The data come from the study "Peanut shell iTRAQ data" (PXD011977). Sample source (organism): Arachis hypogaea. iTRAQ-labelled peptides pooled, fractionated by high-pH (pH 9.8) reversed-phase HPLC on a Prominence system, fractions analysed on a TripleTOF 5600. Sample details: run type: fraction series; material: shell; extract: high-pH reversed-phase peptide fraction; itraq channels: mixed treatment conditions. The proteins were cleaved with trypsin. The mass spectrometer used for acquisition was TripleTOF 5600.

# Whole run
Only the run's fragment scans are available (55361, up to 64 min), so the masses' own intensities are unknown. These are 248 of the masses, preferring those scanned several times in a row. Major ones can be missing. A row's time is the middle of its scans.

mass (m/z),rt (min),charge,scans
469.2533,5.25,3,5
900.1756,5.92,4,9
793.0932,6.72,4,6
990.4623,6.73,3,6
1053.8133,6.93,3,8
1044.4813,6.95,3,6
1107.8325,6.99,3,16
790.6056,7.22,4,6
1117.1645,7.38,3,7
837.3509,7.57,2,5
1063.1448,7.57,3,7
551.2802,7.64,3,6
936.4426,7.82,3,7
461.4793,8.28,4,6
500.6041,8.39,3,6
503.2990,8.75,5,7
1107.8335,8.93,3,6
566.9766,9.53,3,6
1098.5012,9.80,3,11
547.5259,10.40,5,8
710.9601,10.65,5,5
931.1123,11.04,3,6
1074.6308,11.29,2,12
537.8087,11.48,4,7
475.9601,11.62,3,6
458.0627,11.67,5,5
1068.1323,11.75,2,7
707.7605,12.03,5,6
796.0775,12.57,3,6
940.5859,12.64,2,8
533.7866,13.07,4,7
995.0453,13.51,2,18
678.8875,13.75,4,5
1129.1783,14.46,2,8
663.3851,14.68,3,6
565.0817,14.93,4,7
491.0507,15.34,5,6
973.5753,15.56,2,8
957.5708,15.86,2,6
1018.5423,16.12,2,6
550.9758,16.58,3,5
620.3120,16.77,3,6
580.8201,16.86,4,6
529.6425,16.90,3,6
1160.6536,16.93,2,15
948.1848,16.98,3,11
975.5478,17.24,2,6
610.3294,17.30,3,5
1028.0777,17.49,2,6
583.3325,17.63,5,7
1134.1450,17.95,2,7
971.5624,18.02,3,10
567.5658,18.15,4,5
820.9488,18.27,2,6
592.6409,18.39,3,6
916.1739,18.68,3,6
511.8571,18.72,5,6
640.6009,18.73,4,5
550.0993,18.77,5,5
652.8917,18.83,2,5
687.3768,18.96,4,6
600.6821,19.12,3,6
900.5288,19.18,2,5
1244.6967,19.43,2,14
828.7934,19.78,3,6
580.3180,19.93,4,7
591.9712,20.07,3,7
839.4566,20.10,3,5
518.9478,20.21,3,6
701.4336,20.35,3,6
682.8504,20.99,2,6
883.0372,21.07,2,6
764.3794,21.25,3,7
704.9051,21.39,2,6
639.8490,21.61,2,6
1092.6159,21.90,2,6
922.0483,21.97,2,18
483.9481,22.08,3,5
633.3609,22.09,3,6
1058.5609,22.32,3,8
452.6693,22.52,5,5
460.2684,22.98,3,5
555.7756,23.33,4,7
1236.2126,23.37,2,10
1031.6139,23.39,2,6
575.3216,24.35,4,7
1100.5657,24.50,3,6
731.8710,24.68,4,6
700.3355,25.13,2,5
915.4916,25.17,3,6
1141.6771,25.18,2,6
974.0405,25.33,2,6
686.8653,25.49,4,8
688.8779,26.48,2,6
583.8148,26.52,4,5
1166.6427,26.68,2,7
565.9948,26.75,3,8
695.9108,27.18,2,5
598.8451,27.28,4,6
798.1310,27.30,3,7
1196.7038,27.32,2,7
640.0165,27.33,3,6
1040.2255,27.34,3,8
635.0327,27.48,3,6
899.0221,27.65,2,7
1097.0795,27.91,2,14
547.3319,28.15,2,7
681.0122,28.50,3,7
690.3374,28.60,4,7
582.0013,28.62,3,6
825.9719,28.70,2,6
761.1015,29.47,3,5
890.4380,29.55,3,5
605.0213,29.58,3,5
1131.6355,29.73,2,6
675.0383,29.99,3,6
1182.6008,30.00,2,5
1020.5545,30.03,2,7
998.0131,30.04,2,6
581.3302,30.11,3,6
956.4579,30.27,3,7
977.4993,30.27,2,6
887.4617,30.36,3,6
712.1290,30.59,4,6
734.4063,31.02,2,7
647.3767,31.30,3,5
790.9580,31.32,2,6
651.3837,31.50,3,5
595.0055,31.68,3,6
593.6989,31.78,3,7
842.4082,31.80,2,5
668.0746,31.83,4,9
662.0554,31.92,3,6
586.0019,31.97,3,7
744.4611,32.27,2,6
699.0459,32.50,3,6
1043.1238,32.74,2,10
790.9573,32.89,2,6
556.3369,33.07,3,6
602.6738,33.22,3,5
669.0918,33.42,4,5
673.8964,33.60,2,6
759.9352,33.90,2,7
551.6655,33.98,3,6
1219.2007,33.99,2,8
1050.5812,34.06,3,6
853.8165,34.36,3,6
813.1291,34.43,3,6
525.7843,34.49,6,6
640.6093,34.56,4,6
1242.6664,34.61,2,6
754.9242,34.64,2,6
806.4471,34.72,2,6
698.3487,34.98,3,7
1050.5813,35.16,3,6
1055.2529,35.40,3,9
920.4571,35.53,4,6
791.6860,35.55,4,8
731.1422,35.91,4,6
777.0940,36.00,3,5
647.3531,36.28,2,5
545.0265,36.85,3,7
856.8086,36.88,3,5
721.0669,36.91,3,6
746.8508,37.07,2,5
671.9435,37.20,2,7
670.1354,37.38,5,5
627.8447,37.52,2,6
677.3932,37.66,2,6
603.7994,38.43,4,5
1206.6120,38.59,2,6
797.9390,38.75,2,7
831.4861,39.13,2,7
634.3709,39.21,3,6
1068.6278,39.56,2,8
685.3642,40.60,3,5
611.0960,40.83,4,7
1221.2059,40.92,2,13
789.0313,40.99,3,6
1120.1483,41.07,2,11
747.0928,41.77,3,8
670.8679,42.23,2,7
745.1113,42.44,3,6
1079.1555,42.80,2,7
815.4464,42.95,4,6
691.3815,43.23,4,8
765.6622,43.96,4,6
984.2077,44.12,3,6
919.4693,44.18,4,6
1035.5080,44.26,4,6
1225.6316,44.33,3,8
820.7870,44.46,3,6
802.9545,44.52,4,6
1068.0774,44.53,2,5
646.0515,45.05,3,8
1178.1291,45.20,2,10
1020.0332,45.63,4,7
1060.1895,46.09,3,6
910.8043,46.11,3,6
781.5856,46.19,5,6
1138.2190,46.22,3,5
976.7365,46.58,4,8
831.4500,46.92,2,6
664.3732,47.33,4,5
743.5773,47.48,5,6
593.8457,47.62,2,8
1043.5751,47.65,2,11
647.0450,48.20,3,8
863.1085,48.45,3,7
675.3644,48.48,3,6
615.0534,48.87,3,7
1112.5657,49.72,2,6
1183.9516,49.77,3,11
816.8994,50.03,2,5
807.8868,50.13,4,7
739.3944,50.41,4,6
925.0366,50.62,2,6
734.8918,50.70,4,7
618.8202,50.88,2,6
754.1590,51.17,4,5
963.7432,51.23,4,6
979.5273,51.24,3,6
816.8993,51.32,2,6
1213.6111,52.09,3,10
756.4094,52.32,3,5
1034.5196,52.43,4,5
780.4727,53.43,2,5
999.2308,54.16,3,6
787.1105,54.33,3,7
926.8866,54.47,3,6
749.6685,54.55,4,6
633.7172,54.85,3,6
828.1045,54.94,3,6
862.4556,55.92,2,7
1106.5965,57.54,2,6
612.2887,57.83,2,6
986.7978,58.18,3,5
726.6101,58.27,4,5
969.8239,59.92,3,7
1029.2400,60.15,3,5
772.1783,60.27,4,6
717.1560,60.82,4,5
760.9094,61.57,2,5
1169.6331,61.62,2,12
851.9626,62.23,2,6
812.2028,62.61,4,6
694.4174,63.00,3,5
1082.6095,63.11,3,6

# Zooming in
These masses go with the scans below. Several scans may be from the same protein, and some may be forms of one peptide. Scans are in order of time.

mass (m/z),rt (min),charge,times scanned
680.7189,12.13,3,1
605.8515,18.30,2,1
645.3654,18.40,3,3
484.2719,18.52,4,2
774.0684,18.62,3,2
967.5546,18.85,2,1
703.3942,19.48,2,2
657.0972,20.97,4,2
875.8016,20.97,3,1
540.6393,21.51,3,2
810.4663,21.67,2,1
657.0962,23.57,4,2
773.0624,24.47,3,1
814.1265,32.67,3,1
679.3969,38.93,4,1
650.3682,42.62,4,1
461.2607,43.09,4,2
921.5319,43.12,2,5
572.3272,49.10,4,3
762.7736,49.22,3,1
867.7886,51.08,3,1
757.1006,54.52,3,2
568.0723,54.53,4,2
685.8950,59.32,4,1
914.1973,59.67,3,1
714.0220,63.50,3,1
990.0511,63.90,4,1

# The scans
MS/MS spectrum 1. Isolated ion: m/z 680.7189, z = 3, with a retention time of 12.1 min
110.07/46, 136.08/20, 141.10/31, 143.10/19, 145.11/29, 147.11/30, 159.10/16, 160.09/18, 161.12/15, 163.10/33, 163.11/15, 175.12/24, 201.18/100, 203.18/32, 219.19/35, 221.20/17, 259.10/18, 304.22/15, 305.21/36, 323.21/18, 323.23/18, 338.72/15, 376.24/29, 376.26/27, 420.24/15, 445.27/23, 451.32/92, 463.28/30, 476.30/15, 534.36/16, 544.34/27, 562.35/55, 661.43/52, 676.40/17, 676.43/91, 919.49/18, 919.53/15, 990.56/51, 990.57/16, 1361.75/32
Call: [iTRAQ8plex]-ASVVSGNASSSLPQK[iTRAQ8plex], probability 0.99
Source protein: Eukaryotic translation initiation factor 4G (Ahy_A06g029968, A0A445CUS7)
Ions assigned: y1 (451.32) | y3 (676.43) | y3 2+ (338.72) | b1 (376.26) | b2 (463.28) | b3 (562.35) | b4 (661.43) | b8 (990.56) | y11-H2O (1361.75) | b2-H2O (445.27) | b3-H2O (544.34) | a3 (534.36)

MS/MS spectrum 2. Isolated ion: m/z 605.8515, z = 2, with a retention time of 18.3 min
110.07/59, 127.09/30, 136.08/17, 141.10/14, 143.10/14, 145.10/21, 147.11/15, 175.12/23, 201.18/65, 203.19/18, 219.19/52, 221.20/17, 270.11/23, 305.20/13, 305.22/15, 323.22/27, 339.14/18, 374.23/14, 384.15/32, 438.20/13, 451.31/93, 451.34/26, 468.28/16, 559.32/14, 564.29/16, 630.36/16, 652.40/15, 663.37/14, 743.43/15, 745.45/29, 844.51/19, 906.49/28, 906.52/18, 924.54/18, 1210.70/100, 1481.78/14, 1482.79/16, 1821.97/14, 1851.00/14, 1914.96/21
Call: [iTRAQ8plex]-YLALEAAR, probability 0.75
Source protein: Fibronectin type III-like domain-containing protein (Ahy_A07g033557, A0A445C9U1), if the peptide is right
Ions assigned: y1 (175.12) | y5 (559.32) | y6 (630.36) | b1 (468.28) | b3 (652.40) | p (1210.70) | imm. Y (136.08)

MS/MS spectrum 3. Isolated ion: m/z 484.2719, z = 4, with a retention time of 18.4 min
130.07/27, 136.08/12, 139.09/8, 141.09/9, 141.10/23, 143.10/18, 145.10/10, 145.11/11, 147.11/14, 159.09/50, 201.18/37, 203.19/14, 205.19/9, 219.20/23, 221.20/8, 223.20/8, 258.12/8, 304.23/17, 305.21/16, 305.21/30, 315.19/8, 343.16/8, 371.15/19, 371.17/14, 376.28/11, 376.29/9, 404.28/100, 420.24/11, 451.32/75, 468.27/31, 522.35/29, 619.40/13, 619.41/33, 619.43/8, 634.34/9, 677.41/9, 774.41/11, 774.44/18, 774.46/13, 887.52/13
Call: [iTRAQ8plex]-VPSGEIWAGNPAK[iTRAQ8plex], probability 0.99
Source protein: Gamma carbonic anhydrase 1 (Ahy_B06g086132, A0A444YWV3)
Ions assigned: y1 (451.32) | y2 (522.35) | y3 (619.41) | b1 (404.28) | b5 (774.44) | b6 (887.52) | a1 (376.28) | int. WA (258.12) | imm. W (159.09) | intact tag (305.21)

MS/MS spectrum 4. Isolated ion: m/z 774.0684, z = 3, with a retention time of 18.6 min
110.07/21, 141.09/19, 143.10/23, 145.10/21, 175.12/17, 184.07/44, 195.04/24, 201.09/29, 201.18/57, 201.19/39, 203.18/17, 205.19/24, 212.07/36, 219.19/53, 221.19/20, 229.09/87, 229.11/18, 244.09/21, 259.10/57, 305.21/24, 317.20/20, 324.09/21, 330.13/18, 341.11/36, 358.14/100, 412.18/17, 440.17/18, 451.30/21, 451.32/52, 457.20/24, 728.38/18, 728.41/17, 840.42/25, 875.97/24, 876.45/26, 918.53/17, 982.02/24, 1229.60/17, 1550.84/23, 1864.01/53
Call: NNEVLAEEISERDEGALK[iTRAQ8plex], probability 0.85
Source protein: Nucleosome assembly protein (Ahy_A01g001634, A0A445EPA3)
Ions assigned: y1 (451.32) | y11 (1550.84) | y13 2+ (875.97) | y14 (1864.01) | y15 2+ (982.02) | b2 (229.09) | b3 (358.14) | b4 (457.20) | y6-H2O (918.53) | b2-NH3 (212.07) | b3-NH3 (341.11) | b4-NH3 (440.17) | int. AE (201.09) | int. NE (244.09) | int. EE (259.10) | int. AEE (330.13) | intact tag (305.21)

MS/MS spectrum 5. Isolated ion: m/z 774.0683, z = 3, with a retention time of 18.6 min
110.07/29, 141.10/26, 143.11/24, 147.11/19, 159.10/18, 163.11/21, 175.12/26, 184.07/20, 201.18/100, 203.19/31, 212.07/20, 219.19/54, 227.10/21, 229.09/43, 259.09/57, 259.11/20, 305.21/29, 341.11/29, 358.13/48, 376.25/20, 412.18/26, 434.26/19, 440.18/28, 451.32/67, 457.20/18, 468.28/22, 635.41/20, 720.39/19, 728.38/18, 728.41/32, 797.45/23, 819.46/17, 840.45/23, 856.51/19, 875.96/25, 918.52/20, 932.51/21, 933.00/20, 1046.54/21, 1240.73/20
Same precursor as scan 4 and at about the same time. Shared peaks include that scan's b2, b3, b4, y1 and y13 2+.
Call: NNEVLAEEISERDEGALK[iTRAQ8plex], probability 0.90
Source protein: Nucleosome assembly protein (Ahy_A01g001634, A0A445EPA3)
Ions assigned: y1 (451.32) | y12 2+ (840.45) | y13 2+ (875.96) | y14 2+ (932.51) | y16 2+ (1046.54) | b2 (229.09) | b3 (358.13) | b4 (457.20) | y6-H2O (918.52) | b2-NH3 (212.07) | b3-NH3 (341.11) | b4-NH3 (440.18) | intact tag (305.21)

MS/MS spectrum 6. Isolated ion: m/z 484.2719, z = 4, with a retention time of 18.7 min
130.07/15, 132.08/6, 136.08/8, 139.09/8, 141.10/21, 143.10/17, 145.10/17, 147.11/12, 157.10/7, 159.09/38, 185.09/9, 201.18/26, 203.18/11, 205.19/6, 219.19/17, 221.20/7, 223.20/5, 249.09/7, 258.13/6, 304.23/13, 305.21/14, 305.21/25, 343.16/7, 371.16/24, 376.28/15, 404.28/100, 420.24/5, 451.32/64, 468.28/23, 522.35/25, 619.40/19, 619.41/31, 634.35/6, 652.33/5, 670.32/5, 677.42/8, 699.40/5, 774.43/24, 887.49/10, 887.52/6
Same precursor as scan 3 and at about the same time. The peaks in common include that scan's b1, b5, y1, y2 and y3.
Call: [iTRAQ8plex]-VPSGEIWAGNPAK[iTRAQ8plex], probability 0.99
Source protein: Gamma carbonic anhydrase 1 (Ahy_B06g086132, A0A444YWV3)
Ions assigned: y1 (451.32) | y2 (522.35) | y3 (619.41) | b1 (404.28) | b5 (774.43) | a1 (376.28) | int. PSGEIW (670.32) | imm. W (159.09) | intact tag (305.21)

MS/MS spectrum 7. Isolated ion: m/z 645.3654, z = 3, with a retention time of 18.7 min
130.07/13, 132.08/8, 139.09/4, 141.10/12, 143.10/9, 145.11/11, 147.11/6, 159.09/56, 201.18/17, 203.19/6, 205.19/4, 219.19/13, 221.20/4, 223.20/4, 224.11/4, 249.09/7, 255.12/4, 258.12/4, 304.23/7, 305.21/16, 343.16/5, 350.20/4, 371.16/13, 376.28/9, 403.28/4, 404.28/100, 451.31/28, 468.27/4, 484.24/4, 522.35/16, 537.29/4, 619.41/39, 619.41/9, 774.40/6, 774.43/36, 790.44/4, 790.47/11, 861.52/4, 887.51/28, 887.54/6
Same neutral mass as scan 3, at another charge and at about the same time. Shared peaks include that scan's b1, b5, b6, y1, y2 and y3.
Call: [iTRAQ8plex]-VPSGEIWAGNPAK[iTRAQ8plex], probability 0.99
Source protein: Gamma carbonic anhydrase 1 (Ahy_B06g086132, A0A444YWV3)
Ions assigned: y1 (451.31) | y2 (522.35) | y3 (619.41) | y5 (790.47) | y6 (861.52) | b1 (404.28) | b5 (774.43) | b6 (887.51) | a1 (376.28) | int. WA (258.12) | int. PSGE (371.16) | int. PSGEI (484.24) | imm. W (159.09) | intact tag (305.21)

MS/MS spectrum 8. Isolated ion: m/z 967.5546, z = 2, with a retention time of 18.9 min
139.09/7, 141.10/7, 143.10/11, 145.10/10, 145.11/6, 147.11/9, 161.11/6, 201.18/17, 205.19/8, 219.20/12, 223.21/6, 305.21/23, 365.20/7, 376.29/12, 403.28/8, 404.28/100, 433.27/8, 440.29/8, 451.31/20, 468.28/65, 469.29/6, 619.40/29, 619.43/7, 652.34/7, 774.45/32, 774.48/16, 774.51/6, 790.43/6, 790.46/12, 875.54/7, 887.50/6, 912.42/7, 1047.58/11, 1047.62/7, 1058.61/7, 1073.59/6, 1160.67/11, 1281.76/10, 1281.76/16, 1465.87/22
Same neutral mass as scan 7, at another charge and at about the same time. The peaks in common include scan 7's b1, b6, y1, y3 and y5.
Call: [iTRAQ8plex]-VPSGEIWAGNPAK[iTRAQ8plex], probability 0.99
Source protein: Gamma carbonic anhydrase 1 (Ahy_B06g086132, A0A444YWV3)
Ions assigned: y1 (451.31) | y3 (619.40) | y5 (790.46) | y7 (1047.58) | y8 (1160.67) | b1 (404.28) | b6 (887.50) | b7 (1073.59) | a1 (376.29) | intact tag (305.21)

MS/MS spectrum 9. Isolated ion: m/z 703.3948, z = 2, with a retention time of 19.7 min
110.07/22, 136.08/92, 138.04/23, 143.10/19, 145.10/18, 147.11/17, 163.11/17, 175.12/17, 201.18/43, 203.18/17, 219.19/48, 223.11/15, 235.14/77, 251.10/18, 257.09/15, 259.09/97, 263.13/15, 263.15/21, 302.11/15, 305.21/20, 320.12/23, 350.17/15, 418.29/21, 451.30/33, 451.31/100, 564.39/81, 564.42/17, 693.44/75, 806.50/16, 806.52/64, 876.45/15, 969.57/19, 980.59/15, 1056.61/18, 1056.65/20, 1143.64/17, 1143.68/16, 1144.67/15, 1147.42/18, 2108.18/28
Call: VYSSYLELK[iTRAQ8plex], probability 0.99
Source protein: Aconitate hydratase (Ahy_Scaffold1g107159, A0A444WUR2)
Ions assigned: y1 (451.31) | y2 (564.39) | y3 (693.44) | y4 (806.52) | y5 (969.57) | y6 (1056.61) | y7 (1143.64) | b2 (263.13) | b3 (350.17) | a2 (235.14) | imm. Y (136.08) | intact tag (305.21)

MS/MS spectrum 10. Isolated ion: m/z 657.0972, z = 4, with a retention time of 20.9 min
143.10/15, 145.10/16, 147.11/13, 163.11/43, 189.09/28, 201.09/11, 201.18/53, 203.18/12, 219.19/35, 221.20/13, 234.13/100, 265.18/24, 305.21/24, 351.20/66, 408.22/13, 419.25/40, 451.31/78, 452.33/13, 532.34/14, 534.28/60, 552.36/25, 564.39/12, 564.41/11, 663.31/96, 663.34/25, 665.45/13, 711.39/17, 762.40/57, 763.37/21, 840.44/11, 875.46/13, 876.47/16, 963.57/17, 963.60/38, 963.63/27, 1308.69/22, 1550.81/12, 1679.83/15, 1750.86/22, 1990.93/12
Against scan 4, the neutral mass is about 305.18 Da heavier. Shared peaks include scan 4's y1 and y11. Shifted by that mass: scan 4's b3 to 663.31.
Call: [iTRAQ8plex]-NN[Deamidated]EVLAEEISERDEGALK[iTRAQ8plex], probability 0.95
Source protein: Nucleosome assembly protein (Ahy_A01g001634, A0A445EPA3)
Ions assigned: y1 (451.31) | y2 (564.41) | y9 (1308.69) | y10 2+ (711.39) | y11 (1550.81) | y12 (1679.83) | y12 2+ (840.44) | b1 (419.25) | b2 (534.28) | b3 (663.31) | b4 (762.40) | b5 (875.46) | b15 (1990.93) | intact tag (305.21)

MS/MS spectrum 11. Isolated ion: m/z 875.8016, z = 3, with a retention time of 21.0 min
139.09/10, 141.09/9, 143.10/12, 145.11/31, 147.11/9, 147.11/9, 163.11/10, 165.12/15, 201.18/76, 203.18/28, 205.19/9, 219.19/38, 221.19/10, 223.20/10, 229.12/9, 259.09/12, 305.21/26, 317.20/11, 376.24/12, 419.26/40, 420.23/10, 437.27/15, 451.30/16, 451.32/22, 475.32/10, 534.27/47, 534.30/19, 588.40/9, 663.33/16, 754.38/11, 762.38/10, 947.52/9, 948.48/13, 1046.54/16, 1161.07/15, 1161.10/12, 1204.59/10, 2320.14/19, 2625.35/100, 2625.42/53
The same neutral mass as scan 10, at another charge and at about the same time. Recurring here: scan 10's b1, b3, b4 and y1.
Call: [iTRAQ8plex]-NN[Deamidated]EVLAEEISERDEGALK[iTRAQ8plex], probability 0.65; or [iTRAQ8plex]-N[Deamidated]NEVLAEEISERDEGALK[iTRAQ8plex], probability 0.10
Source protein: Nucleosome assembly protein (Ahy_A01g001634, A0A445EPA3), if the peptide is right
Ions assigned for the leading candidate: y1 (451.32) | y16 2+ (1046.54) | b1 (419.26) | b3 (663.33) | b4 (762.38) | b8 (1204.59) | intact tag (305.21)

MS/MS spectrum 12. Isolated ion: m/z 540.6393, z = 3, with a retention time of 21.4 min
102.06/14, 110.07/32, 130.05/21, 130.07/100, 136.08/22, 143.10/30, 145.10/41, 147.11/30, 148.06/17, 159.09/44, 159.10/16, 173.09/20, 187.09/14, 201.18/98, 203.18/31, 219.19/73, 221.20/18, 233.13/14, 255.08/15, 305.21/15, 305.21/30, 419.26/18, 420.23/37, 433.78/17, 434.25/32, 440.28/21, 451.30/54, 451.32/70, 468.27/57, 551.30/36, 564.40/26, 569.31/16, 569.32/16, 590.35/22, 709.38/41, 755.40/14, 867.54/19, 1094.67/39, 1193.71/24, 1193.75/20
Call: [iTRAQ8plex]-YTWTAEIK[iTRAQ8plex], probability 0.98
Source protein: BAG domain-containing protein (Ahy_B03g067376, A0A445A6Q1)
Ions assigned: y1 (451.32) | y2 (564.40) | b1 (468.27) | b2 (569.32) | b3 (755.40) | b2-H2O (551.30) | a1 (440.28) | imm. Y (136.08) | imm. W (159.09) | intact tag (305.21)

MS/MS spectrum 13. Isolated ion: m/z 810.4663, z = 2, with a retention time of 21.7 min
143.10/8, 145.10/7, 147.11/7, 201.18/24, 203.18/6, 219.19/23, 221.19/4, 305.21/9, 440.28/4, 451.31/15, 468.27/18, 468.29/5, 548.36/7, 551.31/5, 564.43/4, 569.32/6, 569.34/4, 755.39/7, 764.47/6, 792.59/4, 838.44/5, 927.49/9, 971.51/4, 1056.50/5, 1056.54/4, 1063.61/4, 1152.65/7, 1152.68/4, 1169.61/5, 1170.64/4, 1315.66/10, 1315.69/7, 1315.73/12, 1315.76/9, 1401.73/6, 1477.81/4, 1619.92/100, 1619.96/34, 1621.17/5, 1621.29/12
The same neutral mass as scan 12, in a different charge state and at about the same time. The peaks in common include scan 12's b1, b2, b3 and y1.
Call: [iTRAQ8plex]-YTWTAEIK[iTRAQ8plex], probability 0.99
Source protein: BAG domain-containing protein (Ahy_B03g067376, A0A445A6Q1)
Ions assigned: y1 (451.31) | y4 (764.47) | y7 (1152.65) | b1 (468.27) | b2 (569.32) | b3 (755.39) | b5 (927.49) | b6 (1056.54) | b7 (1169.61) | b2-H2O (551.31) | b4-H2O (838.44) | a1 (440.28) | p (1619.92) | intact tag (305.21)

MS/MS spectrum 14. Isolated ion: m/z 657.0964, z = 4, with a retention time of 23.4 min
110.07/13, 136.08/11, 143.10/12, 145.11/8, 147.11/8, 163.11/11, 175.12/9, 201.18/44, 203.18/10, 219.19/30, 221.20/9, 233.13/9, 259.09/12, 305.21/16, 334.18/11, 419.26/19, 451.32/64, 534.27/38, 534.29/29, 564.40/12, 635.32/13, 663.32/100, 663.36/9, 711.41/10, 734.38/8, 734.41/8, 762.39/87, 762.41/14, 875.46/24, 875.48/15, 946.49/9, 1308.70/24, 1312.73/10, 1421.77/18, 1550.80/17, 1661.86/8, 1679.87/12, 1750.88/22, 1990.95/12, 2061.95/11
Same precursor as scan 10, but 2 min later. The peaks in common include that scan's b4, b5, b15, y1, y2, y9, y10 2+ and y11.
Call: [iTRAQ8plex]-NN[Deamidated]EVLAEEISERDEGALK[iTRAQ8plex], probability 0.95
Source protein: Nucleosome assembly protein (Ahy_A01g001634, A0A445EPA3)
Ions assigned: y1 (451.32) | y2 (564.40) | y9 (1308.70) | y10 (1421.77) | y10 2+ (711.41) | y11 (1550.80) | y12 (1679.87) | b1 (419.26) | b2 (534.27) | b3 (663.32) | b4 (762.39) | b5 (875.48) | b15 (1990.95) | b16 (2061.95) | y12-H2O (1661.86) | a3 (635.32) | int. EE (259.09) | intact tag (305.21)

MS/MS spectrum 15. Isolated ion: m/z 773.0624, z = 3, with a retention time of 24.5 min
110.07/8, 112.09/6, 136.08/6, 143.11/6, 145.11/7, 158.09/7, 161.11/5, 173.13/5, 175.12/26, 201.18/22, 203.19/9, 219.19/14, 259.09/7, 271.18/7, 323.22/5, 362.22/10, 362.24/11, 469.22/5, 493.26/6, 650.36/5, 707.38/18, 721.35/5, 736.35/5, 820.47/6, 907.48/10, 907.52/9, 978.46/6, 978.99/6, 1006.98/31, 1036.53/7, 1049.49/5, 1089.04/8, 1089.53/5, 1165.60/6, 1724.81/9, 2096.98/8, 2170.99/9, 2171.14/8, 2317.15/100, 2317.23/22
Call: [iTRAQ8plex]-GMSSSLREEESIGGFSALR, probability 0.90
Source protein: C2H2-type domain-containing protein (Ahy_A07g033220, A0A445C8I5)
Ions assigned: y1 (175.12) | y6 (650.36) | y7 (707.38) | y8 (820.47) | y10 (1036.53) | y11 (1165.60) | y18 2+ (978.46) | b14 (1724.81) | y1-NH3 (158.09) | y2-NH3 (271.18) | b5-H2O (736.35) | b17-NH3 2+ (1006.98) | imm. R-NH3 (112.09)

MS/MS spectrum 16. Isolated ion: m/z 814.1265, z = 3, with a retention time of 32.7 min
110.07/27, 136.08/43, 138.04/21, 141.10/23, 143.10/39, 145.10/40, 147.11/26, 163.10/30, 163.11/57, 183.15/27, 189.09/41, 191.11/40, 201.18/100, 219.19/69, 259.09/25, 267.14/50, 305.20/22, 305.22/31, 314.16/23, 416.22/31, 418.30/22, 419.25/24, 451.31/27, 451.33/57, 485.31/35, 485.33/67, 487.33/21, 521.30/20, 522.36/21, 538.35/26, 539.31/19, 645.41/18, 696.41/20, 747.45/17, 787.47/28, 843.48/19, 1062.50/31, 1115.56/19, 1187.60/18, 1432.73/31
Call: not identified

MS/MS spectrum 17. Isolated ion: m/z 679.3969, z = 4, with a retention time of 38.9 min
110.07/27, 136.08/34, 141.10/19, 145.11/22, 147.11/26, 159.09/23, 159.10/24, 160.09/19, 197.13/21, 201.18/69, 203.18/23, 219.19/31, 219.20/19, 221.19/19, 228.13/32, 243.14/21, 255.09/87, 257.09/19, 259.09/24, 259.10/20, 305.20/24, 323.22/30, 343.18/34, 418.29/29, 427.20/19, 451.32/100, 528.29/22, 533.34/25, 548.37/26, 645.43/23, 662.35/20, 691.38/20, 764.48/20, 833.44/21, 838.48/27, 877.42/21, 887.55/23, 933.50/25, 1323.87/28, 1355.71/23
Call: no confident match

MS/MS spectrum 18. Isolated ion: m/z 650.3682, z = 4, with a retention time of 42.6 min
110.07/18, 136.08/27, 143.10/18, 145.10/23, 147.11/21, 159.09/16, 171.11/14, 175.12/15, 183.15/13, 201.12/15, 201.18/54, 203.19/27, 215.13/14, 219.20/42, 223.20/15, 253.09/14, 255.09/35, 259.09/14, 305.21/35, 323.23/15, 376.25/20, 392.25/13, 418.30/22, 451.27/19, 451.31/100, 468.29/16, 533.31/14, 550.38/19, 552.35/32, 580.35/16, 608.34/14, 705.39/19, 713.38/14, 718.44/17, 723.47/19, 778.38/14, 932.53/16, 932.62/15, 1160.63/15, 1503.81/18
Call: [iTRAQ8plex]-ALAGTVDIDFETEPIGITK[iTRAQ8plex], probability 0.90
Source protein: Aconitate hydratase (Ahy_Scaffold1g107159, A0A444WUR2)
Ions assigned: y1 (451.31) | y2 (552.35) | y6 (932.62) | b1 (376.25) | b5 (718.44) | b7 (932.53) | b9 (1160.63)

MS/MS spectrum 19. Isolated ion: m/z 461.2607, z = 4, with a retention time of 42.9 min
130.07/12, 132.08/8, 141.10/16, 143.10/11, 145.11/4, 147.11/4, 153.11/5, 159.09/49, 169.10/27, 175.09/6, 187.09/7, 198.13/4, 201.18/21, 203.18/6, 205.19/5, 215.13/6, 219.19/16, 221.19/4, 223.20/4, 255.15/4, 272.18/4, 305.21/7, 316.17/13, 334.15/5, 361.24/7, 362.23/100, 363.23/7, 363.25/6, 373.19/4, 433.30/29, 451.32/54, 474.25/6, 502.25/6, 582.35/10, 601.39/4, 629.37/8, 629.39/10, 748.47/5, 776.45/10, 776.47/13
Call: [iTRAQ8plex]-GVPAFWLNAMK[iTRAQ8plex], probability 0.99
Source protein: Nucleosome assembly protein (Ahy_A01g001634, A0A445EPA3)
Ions assigned: y1 (451.32) | y2 (582.35) | b1 (362.23) | b4 (629.39) | b5 (776.47) | a2 (433.30) | a5 (748.47) | int. PA-CO (141.10) | int. PA (169.10) | int. PAF (316.17) | imm. W (159.09) | intact tag (305.21)

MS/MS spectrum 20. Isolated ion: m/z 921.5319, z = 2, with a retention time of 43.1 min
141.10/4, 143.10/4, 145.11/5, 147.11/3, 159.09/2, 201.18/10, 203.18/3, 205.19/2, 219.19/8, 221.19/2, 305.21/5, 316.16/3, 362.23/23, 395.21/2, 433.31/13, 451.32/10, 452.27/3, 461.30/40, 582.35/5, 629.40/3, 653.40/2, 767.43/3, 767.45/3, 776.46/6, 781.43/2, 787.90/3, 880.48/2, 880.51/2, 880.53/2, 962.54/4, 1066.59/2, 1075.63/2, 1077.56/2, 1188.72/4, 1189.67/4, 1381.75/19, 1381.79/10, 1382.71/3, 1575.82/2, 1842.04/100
Same neutral mass as scan 19, at another charge and at about the same time. Recurring here: that scan's b1, b4, b5, y1 and y2.
Call: [iTRAQ8plex]-GVPAFWLNAMK[iTRAQ8plex], probability 0.99
Source protein: Nucleosome assembly protein (Ahy_A01g001634, A0A445EPA3)
Ions assigned: y1 (451.32) | y2 (582.35) | y3 (653.40) | y4 (767.45) | y5 (880.53) | y6 (1066.59) | y9 (1381.75) | b1 (362.23) | b2 (461.30) | b4 (629.40) | b5 (776.46) | b6 (962.54) | b7 (1075.63) | b8 (1189.67) | a2 (433.31) | p (1842.04) | int. PAF (316.16) | imm. W (159.09) | intact tag (305.21)

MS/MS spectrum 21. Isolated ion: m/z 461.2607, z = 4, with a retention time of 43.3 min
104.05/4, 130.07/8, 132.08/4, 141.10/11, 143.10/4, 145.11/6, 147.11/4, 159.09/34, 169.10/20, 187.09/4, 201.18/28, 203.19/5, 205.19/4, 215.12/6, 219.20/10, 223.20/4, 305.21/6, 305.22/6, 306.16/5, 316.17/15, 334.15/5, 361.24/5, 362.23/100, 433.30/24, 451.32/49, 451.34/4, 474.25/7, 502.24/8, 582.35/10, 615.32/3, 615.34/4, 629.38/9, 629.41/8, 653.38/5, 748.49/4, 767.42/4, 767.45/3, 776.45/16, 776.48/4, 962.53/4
Same precursor as scan 19 and at about the same time. Shared peaks include scan 19's b1, y1 and y2.
Call: [iTRAQ8plex]-GVPAFWLNAMK[iTRAQ8plex], probability 0.99
Source protein: Nucleosome assembly protein (Ahy_A01g001634, A0A445EPA3)
Ions assigned: y1 (451.32) | y2 (582.35) | y3 (653.38) | y4 (767.45) | b1 (362.23) | b4 (629.38) | b5 (776.45) | b6 (962.53) | a2 (433.30) | int. FW (334.15) | int. PAFW (502.24) | imm. M (104.05) | imm. W (159.09) | intact tag (305.21)

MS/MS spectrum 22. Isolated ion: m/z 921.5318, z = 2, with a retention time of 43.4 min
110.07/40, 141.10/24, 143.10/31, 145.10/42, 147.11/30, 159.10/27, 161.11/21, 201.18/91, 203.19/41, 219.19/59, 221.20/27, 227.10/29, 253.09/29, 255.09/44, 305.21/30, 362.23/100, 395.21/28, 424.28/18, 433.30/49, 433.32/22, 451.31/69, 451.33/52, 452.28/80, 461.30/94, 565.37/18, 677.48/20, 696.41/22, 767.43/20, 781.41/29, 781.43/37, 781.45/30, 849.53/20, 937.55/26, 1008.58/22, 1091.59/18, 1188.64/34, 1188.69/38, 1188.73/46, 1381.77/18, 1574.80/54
The same precursor as scan 20 and at about the same time. The peaks in common include that scan's b1, b2, y1, y4 and y9.
Call: [iTRAQ8plex]-GVPAFWLNAMK[iTRAQ8plex], probability 0.90
Source protein: Nucleosome assembly protein (Ahy_A01g001634, A0A445EPA3)
Ions assigned: y1 (451.31) | y4 (767.43) | y9 (1381.77) | b1 (362.23) | b2 (461.30) | a2 (433.30) | intact tag (305.21)

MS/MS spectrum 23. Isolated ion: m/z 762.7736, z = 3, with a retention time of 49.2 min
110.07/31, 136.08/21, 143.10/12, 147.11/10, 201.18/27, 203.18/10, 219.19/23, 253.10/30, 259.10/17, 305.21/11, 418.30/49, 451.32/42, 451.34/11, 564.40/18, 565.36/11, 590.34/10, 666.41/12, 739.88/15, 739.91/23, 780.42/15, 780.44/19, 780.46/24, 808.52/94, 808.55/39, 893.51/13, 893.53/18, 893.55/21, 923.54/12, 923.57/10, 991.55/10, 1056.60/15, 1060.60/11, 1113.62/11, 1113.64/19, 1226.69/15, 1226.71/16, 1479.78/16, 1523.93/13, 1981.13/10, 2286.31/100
Call: [iTRAQ8plex]-IFTNLYGLHDPFLK[iTRAQ8plex], probability 0.99
Source protein: NADH dehydrogenase [ubiquinone] flavoprotein 1, mitochondrial (DS421_19g659390, A0A6B9VDM5)
Ions assigned: y1 (451.32) | y2 (564.40) | y4 (808.52) | y5 (923.54) | y6 (1060.60) | b1 (418.30) | b2 (565.36) | b3 (666.41) | b4 (780.46) | b5 (893.53) | b6 (1056.60) | b7 (1113.62) | b8 (1226.71) | b10 2+ (739.91) | p (2286.31) | imm. H (110.07) | imm. Y (136.08) | intact tag (305.21)

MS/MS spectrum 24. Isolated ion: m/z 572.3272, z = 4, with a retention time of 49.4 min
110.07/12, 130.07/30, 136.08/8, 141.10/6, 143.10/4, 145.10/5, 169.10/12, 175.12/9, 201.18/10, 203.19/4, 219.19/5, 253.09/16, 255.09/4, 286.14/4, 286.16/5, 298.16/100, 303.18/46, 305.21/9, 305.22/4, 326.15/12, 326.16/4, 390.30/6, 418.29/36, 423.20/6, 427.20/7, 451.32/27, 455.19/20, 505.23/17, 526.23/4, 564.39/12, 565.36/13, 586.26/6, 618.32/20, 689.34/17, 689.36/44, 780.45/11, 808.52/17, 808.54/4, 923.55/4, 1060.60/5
The same neutral mass as scan 23, in a different charge state and at about the same time. The peaks in common include that scan's b1, b2, b4, y1, y2, y4, y5 and y6.
Call: [iTRAQ8plex]-IFTNLYGLHDPFLK[iTRAQ8plex], probability 0.99
Source protein: NADH dehydrogenase [ubiquinone] flavoprotein 1, mitochondrial (DS421_19g659390, A0A6B9VDM5)
Ions assigned: y1 (451.32) | y2 (564.39) | y4 (808.52) | y5 (923.55) | y6 (1060.60) | b1 (418.29) | b2 (565.36) | b4 (780.45) | a1 (390.30) | imm. H (110.07) | imm. Y (136.08) | intact tag (305.21)

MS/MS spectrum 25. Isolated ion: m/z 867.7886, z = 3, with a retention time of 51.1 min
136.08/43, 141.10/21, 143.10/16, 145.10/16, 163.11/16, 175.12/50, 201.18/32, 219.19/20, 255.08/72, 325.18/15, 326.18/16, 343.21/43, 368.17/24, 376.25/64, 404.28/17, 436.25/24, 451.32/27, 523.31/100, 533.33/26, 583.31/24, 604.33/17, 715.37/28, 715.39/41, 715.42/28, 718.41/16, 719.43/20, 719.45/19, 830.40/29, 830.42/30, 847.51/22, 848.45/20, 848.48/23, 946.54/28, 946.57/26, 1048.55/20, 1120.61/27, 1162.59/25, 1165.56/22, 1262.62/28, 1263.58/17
Call: [iTRAQ8plex]-AFPVQFGSISPGFMN[Deamidated]GMAIPAR with an M+1 precursor, probability 0.90
Source protein: Eukaryotic translation initiation factor 4G (Ahy_A06g029968, A0A445CUS7)
Ions assigned: y1 (175.12) | y3 (343.21) | y7 (715.39) | y8 (830.42) | y11 (1165.56) | y12 (1262.62) | b1 (376.25) | b2 (523.31) | b4 (719.43) | b5 (847.51) | y3-NH3 (326.18) | b8-H2O (1120.61)

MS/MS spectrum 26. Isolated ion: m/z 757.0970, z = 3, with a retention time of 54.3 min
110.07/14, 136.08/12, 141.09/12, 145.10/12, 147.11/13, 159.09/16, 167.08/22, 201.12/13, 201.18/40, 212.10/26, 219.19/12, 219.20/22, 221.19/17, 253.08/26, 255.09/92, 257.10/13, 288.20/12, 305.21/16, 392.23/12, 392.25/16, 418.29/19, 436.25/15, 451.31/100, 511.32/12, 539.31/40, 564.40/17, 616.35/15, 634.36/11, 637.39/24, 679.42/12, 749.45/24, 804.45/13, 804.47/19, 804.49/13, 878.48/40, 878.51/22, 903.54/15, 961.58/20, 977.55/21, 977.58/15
Call: [iTRAQ8plex]-SFPLEVPSFPNLWK[iTRAQ8plex], probability 0.99
Source protein: Beta-hexosaminidase (Ahy_B09g099560, A0A444XU92)
Ions assigned: y1 (451.31) | y2 (637.39) | y5 (961.58) | b1 (392.25) | b2 (539.31) | b4 (749.45) | b5 (878.48) | b6 (977.58) | a2 (511.32) | imm. W (159.09) | intact tag (305.21)

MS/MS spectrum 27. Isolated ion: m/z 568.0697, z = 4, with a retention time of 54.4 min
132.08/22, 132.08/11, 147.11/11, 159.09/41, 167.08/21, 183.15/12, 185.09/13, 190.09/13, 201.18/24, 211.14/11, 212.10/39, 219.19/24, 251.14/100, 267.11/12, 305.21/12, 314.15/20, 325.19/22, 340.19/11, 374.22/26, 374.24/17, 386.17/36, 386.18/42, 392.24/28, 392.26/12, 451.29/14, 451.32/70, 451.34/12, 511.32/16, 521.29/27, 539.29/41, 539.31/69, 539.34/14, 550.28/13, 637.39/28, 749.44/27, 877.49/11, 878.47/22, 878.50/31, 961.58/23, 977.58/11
The same neutral mass as scan 26, at another charge and at about the same time. The peaks in common include that scan's b2, b4, b5, y1, y2 and y5.
Call: [iTRAQ8plex]-SFPLEVPSFPNLWK[iTRAQ8plex], probability 0.99
Source protein: Beta-hexosaminidase (Ahy_B09g099560, A0A444XU92)
Ions assigned: y1 (451.32) | y2 (637.39) | y5 (961.58) | b1 (392.24) | b2 (539.31) | b4 (749.44) | b5 (878.50) | a2 (511.32) | int. PNL (325.19) | imm. W (159.09) | intact tag (305.21)

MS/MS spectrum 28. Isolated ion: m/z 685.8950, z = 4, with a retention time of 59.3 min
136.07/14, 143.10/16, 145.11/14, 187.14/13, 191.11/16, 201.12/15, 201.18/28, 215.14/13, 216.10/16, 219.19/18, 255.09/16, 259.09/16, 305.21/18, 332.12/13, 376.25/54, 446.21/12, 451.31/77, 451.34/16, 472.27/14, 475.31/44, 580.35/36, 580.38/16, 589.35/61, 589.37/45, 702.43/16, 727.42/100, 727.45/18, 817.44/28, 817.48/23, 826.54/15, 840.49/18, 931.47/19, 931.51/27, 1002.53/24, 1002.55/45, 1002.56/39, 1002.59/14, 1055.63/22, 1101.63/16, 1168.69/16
Call: [iTRAQ8plex]-AVNIDNAVTLTGVISQIFEK[iTRAQ8plex], probability 0.99
Source protein: Eukaryotic translation initiation factor 4G (Ahy_A06g029968, A0A445CUS7)
Ions assigned: y1 (451.31) | y2 (580.35) | y3 (727.42) | y7 (1168.69) | b1 (376.25) | b3 (589.37) | b4 (702.43) | b5 (817.48) | b6 (931.51) | b7 (1002.55) | b8 (1101.63) | int. TL-CO (187.14) | int. VT (201.12) | int. TL (215.14) | int. SQ (216.10) | intact tag (305.21)

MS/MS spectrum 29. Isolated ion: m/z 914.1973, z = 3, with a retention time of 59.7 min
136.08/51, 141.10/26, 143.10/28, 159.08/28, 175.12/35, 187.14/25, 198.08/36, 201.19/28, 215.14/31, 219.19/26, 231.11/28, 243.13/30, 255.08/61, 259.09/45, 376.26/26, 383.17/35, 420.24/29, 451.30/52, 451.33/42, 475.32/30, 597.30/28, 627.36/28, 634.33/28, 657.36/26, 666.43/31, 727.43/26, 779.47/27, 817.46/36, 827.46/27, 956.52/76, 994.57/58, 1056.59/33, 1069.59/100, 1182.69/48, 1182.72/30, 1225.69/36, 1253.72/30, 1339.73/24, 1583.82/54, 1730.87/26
Same neutral mass as scan 28, at another charge and at about the same time. The peaks in common include that scan's b5, y1 and y3.
Call: [iTRAQ8plex]-AVNIDNAVTLTGVISQIFEK[iTRAQ8plex], probability 0.60
Source protein: Eukaryotic translation initiation factor 4G (Ahy_A06g029968, A0A445CUS7), if the peptide is right
Ions assigned: y1 (451.33) | y3 (727.43) | b2 (475.32) | b5 (817.46)

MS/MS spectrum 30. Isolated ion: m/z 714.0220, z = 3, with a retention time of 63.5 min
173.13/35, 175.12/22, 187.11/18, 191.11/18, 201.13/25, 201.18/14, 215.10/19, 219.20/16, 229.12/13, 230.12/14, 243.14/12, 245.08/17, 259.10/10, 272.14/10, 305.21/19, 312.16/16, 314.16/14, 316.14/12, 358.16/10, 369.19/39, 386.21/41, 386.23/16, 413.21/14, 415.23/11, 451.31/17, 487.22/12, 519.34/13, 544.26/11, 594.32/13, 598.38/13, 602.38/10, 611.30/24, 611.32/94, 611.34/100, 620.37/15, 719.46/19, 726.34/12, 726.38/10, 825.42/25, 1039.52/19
Call: SIVDELEAMLDVVDPQPGGR, probability 0.90
Source protein: BAG domain-containing protein (Ahy_B03g067376, A0A445A6Q1)
Ions assigned: y1 (175.12) | y4 (386.21) | y6 (611.32) | y8 (825.42) | y8 2+ (413.21) | y10 (1039.52) | b2 (201.13) | b5 (544.26) | y3-NH3 (272.14) | y4-NH3 (369.19) | a2 (173.13)

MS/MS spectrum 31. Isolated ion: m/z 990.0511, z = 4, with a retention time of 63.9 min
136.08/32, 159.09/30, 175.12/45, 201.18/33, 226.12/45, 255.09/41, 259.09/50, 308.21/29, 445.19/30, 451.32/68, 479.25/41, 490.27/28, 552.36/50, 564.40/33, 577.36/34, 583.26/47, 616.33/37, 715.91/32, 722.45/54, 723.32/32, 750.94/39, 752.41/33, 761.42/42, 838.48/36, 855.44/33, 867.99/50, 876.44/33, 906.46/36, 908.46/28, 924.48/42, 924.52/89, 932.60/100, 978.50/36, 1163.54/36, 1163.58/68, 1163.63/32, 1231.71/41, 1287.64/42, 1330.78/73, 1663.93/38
Call: [iTRAQ8plex]-ANYLASPPLVVAYALAGTVDIDFETEPIGITK[iTRAQ8plex], probability 0.60
Source protein: Aconitate hydratase (Ahy_Scaffold1g107159, A0A444WUR2), if the peptide is right
Ions assigned: y1 (451.32) | y2 (552.36) | b6 (924.52) | b9 (1231.71) | b10 (1330.78) | imm. Y (136.08)

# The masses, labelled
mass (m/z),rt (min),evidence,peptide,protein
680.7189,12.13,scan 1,[iTRAQ8plex]-ASVVSGNASSSLPQK[iTRAQ8plex],Eukaryotic translation initiation factor 4G (A0A445CUS7)
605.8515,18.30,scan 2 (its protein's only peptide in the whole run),[iTRAQ8plex]-YLALEAAR (uncertain),"Fibronectin type III-like domain-containing protein (A0A445C9U1), if the peptide is right (rests on one peptide)"
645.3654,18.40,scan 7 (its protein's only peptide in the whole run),[iTRAQ8plex]-VPSGEIWAGNPAK[iTRAQ8plex],Gamma carbonic anhydrase 1 (A0A444YWV3) (rests on one peptide)
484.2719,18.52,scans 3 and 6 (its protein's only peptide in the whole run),[iTRAQ8plex]-VPSGEIWAGNPAK[iTRAQ8plex],Gamma carbonic anhydrase 1 (A0A444YWV3) (rests on one peptide)
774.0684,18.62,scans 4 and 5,NNEVLAEEISERDEGALK[iTRAQ8plex],Nucleosome assembly protein (A0A445EPA3)
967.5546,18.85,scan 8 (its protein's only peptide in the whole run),[iTRAQ8plex]-VPSGEIWAGNPAK[iTRAQ8plex],Gamma carbonic anhydrase 1 (A0A444YWV3) (rests on one peptide)
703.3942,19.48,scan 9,VYSSYLELK[iTRAQ8plex],Aconitate hydratase (A0A444WUR2)
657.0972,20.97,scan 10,[iTRAQ8plex]-NN[Deamidated]EVLAEEISERDEGALK[iTRAQ8plex],Nucleosome assembly protein (A0A445EPA3)
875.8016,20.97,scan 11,[iTRAQ8plex]-NN[Deamidated]EVLAEEISERDEGALK[iTRAQ8plex] (uncertain),"Nucleosome assembly protein (A0A445EPA3), if the peptide is right"
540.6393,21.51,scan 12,[iTRAQ8plex]-YTWTAEIK[iTRAQ8plex],BAG domain-containing protein (A0A445A6Q1)
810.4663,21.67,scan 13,[iTRAQ8plex]-YTWTAEIK[iTRAQ8plex],BAG domain-containing protein (A0A445A6Q1)
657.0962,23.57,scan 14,[iTRAQ8plex]-NN[Deamidated]EVLAEEISERDEGALK[iTRAQ8plex],Nucleosome assembly protein (A0A445EPA3)
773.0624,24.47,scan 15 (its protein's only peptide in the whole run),[iTRAQ8plex]-GMSSSLREEESIGGFSALR,C2H2-type domain-containing protein (A0A445C8I5) (rests on one peptide)
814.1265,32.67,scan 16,unknown,-
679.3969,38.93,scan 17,unknown,-
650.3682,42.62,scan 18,[iTRAQ8plex]-ALAGTVDIDFETEPIGITK[iTRAQ8plex],Aconitate hydratase (A0A444WUR2)
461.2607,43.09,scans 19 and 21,[iTRAQ8plex]-GVPAFWLNAMK[iTRAQ8plex],Nucleosome assembly protein (A0A445EPA3)
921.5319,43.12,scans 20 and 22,[iTRAQ8plex]-GVPAFWLNAMK[iTRAQ8plex],Nucleosome assembly protein (A0A445EPA3)
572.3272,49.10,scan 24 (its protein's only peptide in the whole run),[iTRAQ8plex]-IFTNLYGLHDPFLK[iTRAQ8plex],"NADH dehydrogenase [ubiquinone] flavoprotein 1, mitochondrial (A0A6B9VDM5) (rests on one peptide)"
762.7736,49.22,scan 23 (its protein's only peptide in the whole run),[iTRAQ8plex]-IFTNLYGLHDPFLK[iTRAQ8plex],"NADH dehydrogenase [ubiquinone] flavoprotein 1, mitochondrial (A0A6B9VDM5) (rests on one peptide)"
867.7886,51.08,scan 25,[iTRAQ8plex]-AFPVQFGSISPGFMN[Deamidated]GMAIPAR with an M+1 precursor,Eukaryotic translation initiation factor 4G (A0A445CUS7)
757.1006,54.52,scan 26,[iTRAQ8plex]-SFPLEVPSFPNLWK[iTRAQ8plex],Beta-hexosaminidase (A0A444XU92)
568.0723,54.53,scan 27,[iTRAQ8plex]-SFPLEVPSFPNLWK[iTRAQ8plex],Beta-hexosaminidase (A0A444XU92)
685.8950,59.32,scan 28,[iTRAQ8plex]-AVNIDNAVTLTGVISQIFEK[iTRAQ8plex],Eukaryotic translation initiation factor 4G (A0A445CUS7)
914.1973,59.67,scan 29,[iTRAQ8plex]-AVNIDNAVTLTGVISQIFEK[iTRAQ8plex] (uncertain),"Eukaryotic translation initiation factor 4G (A0A445CUS7), if the peptide is right"
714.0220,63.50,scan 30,SIVDELEAMLDVVDPQPGGR,BAG domain-containing protein (A0A445A6Q1)
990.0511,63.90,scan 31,[iTRAQ8plex]-ANYLASPPLVVAYALAGTVDIDFETEPIGITK[iTRAQ8plex] (uncertain),"Aconitate hydratase (A0A444WUR2), if the peptide is right"

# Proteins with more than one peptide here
- Scans 1, 25 and 28: 3 peptides of Eukaryotic translation initiation factor 4G (Ahy_A06g029968, A0A445CUS7). These scans cover residues 151-172, 537-551 and 1171-1190 of its 1774 residues. Scan 29 may belong here too.
- Scans 4, 5, 10, 14, 19, 20, 21 and 22: 2 peptides of Nucleosome assembly protein (Ahy_A01g001634, A0A445EPA3). These scans cover residues 122-150 of its 357 residues. Scan 11 may belong here too.
- Scans 9 and 18: 2 peptides of Aconitate hydratase (Ahy_Scaffold1g107159, A0A444WUR2). These scans cover residues 360-368 and 567-585 of its 610 residues. Scan 31 may belong here too.
- Scans 12, 13 and 30: 2 peptides of BAG domain-containing protein (Ahy_B03g067376, A0A445A6Q1). These scans cover residues 135-142 and 377-396 of its 440 residues.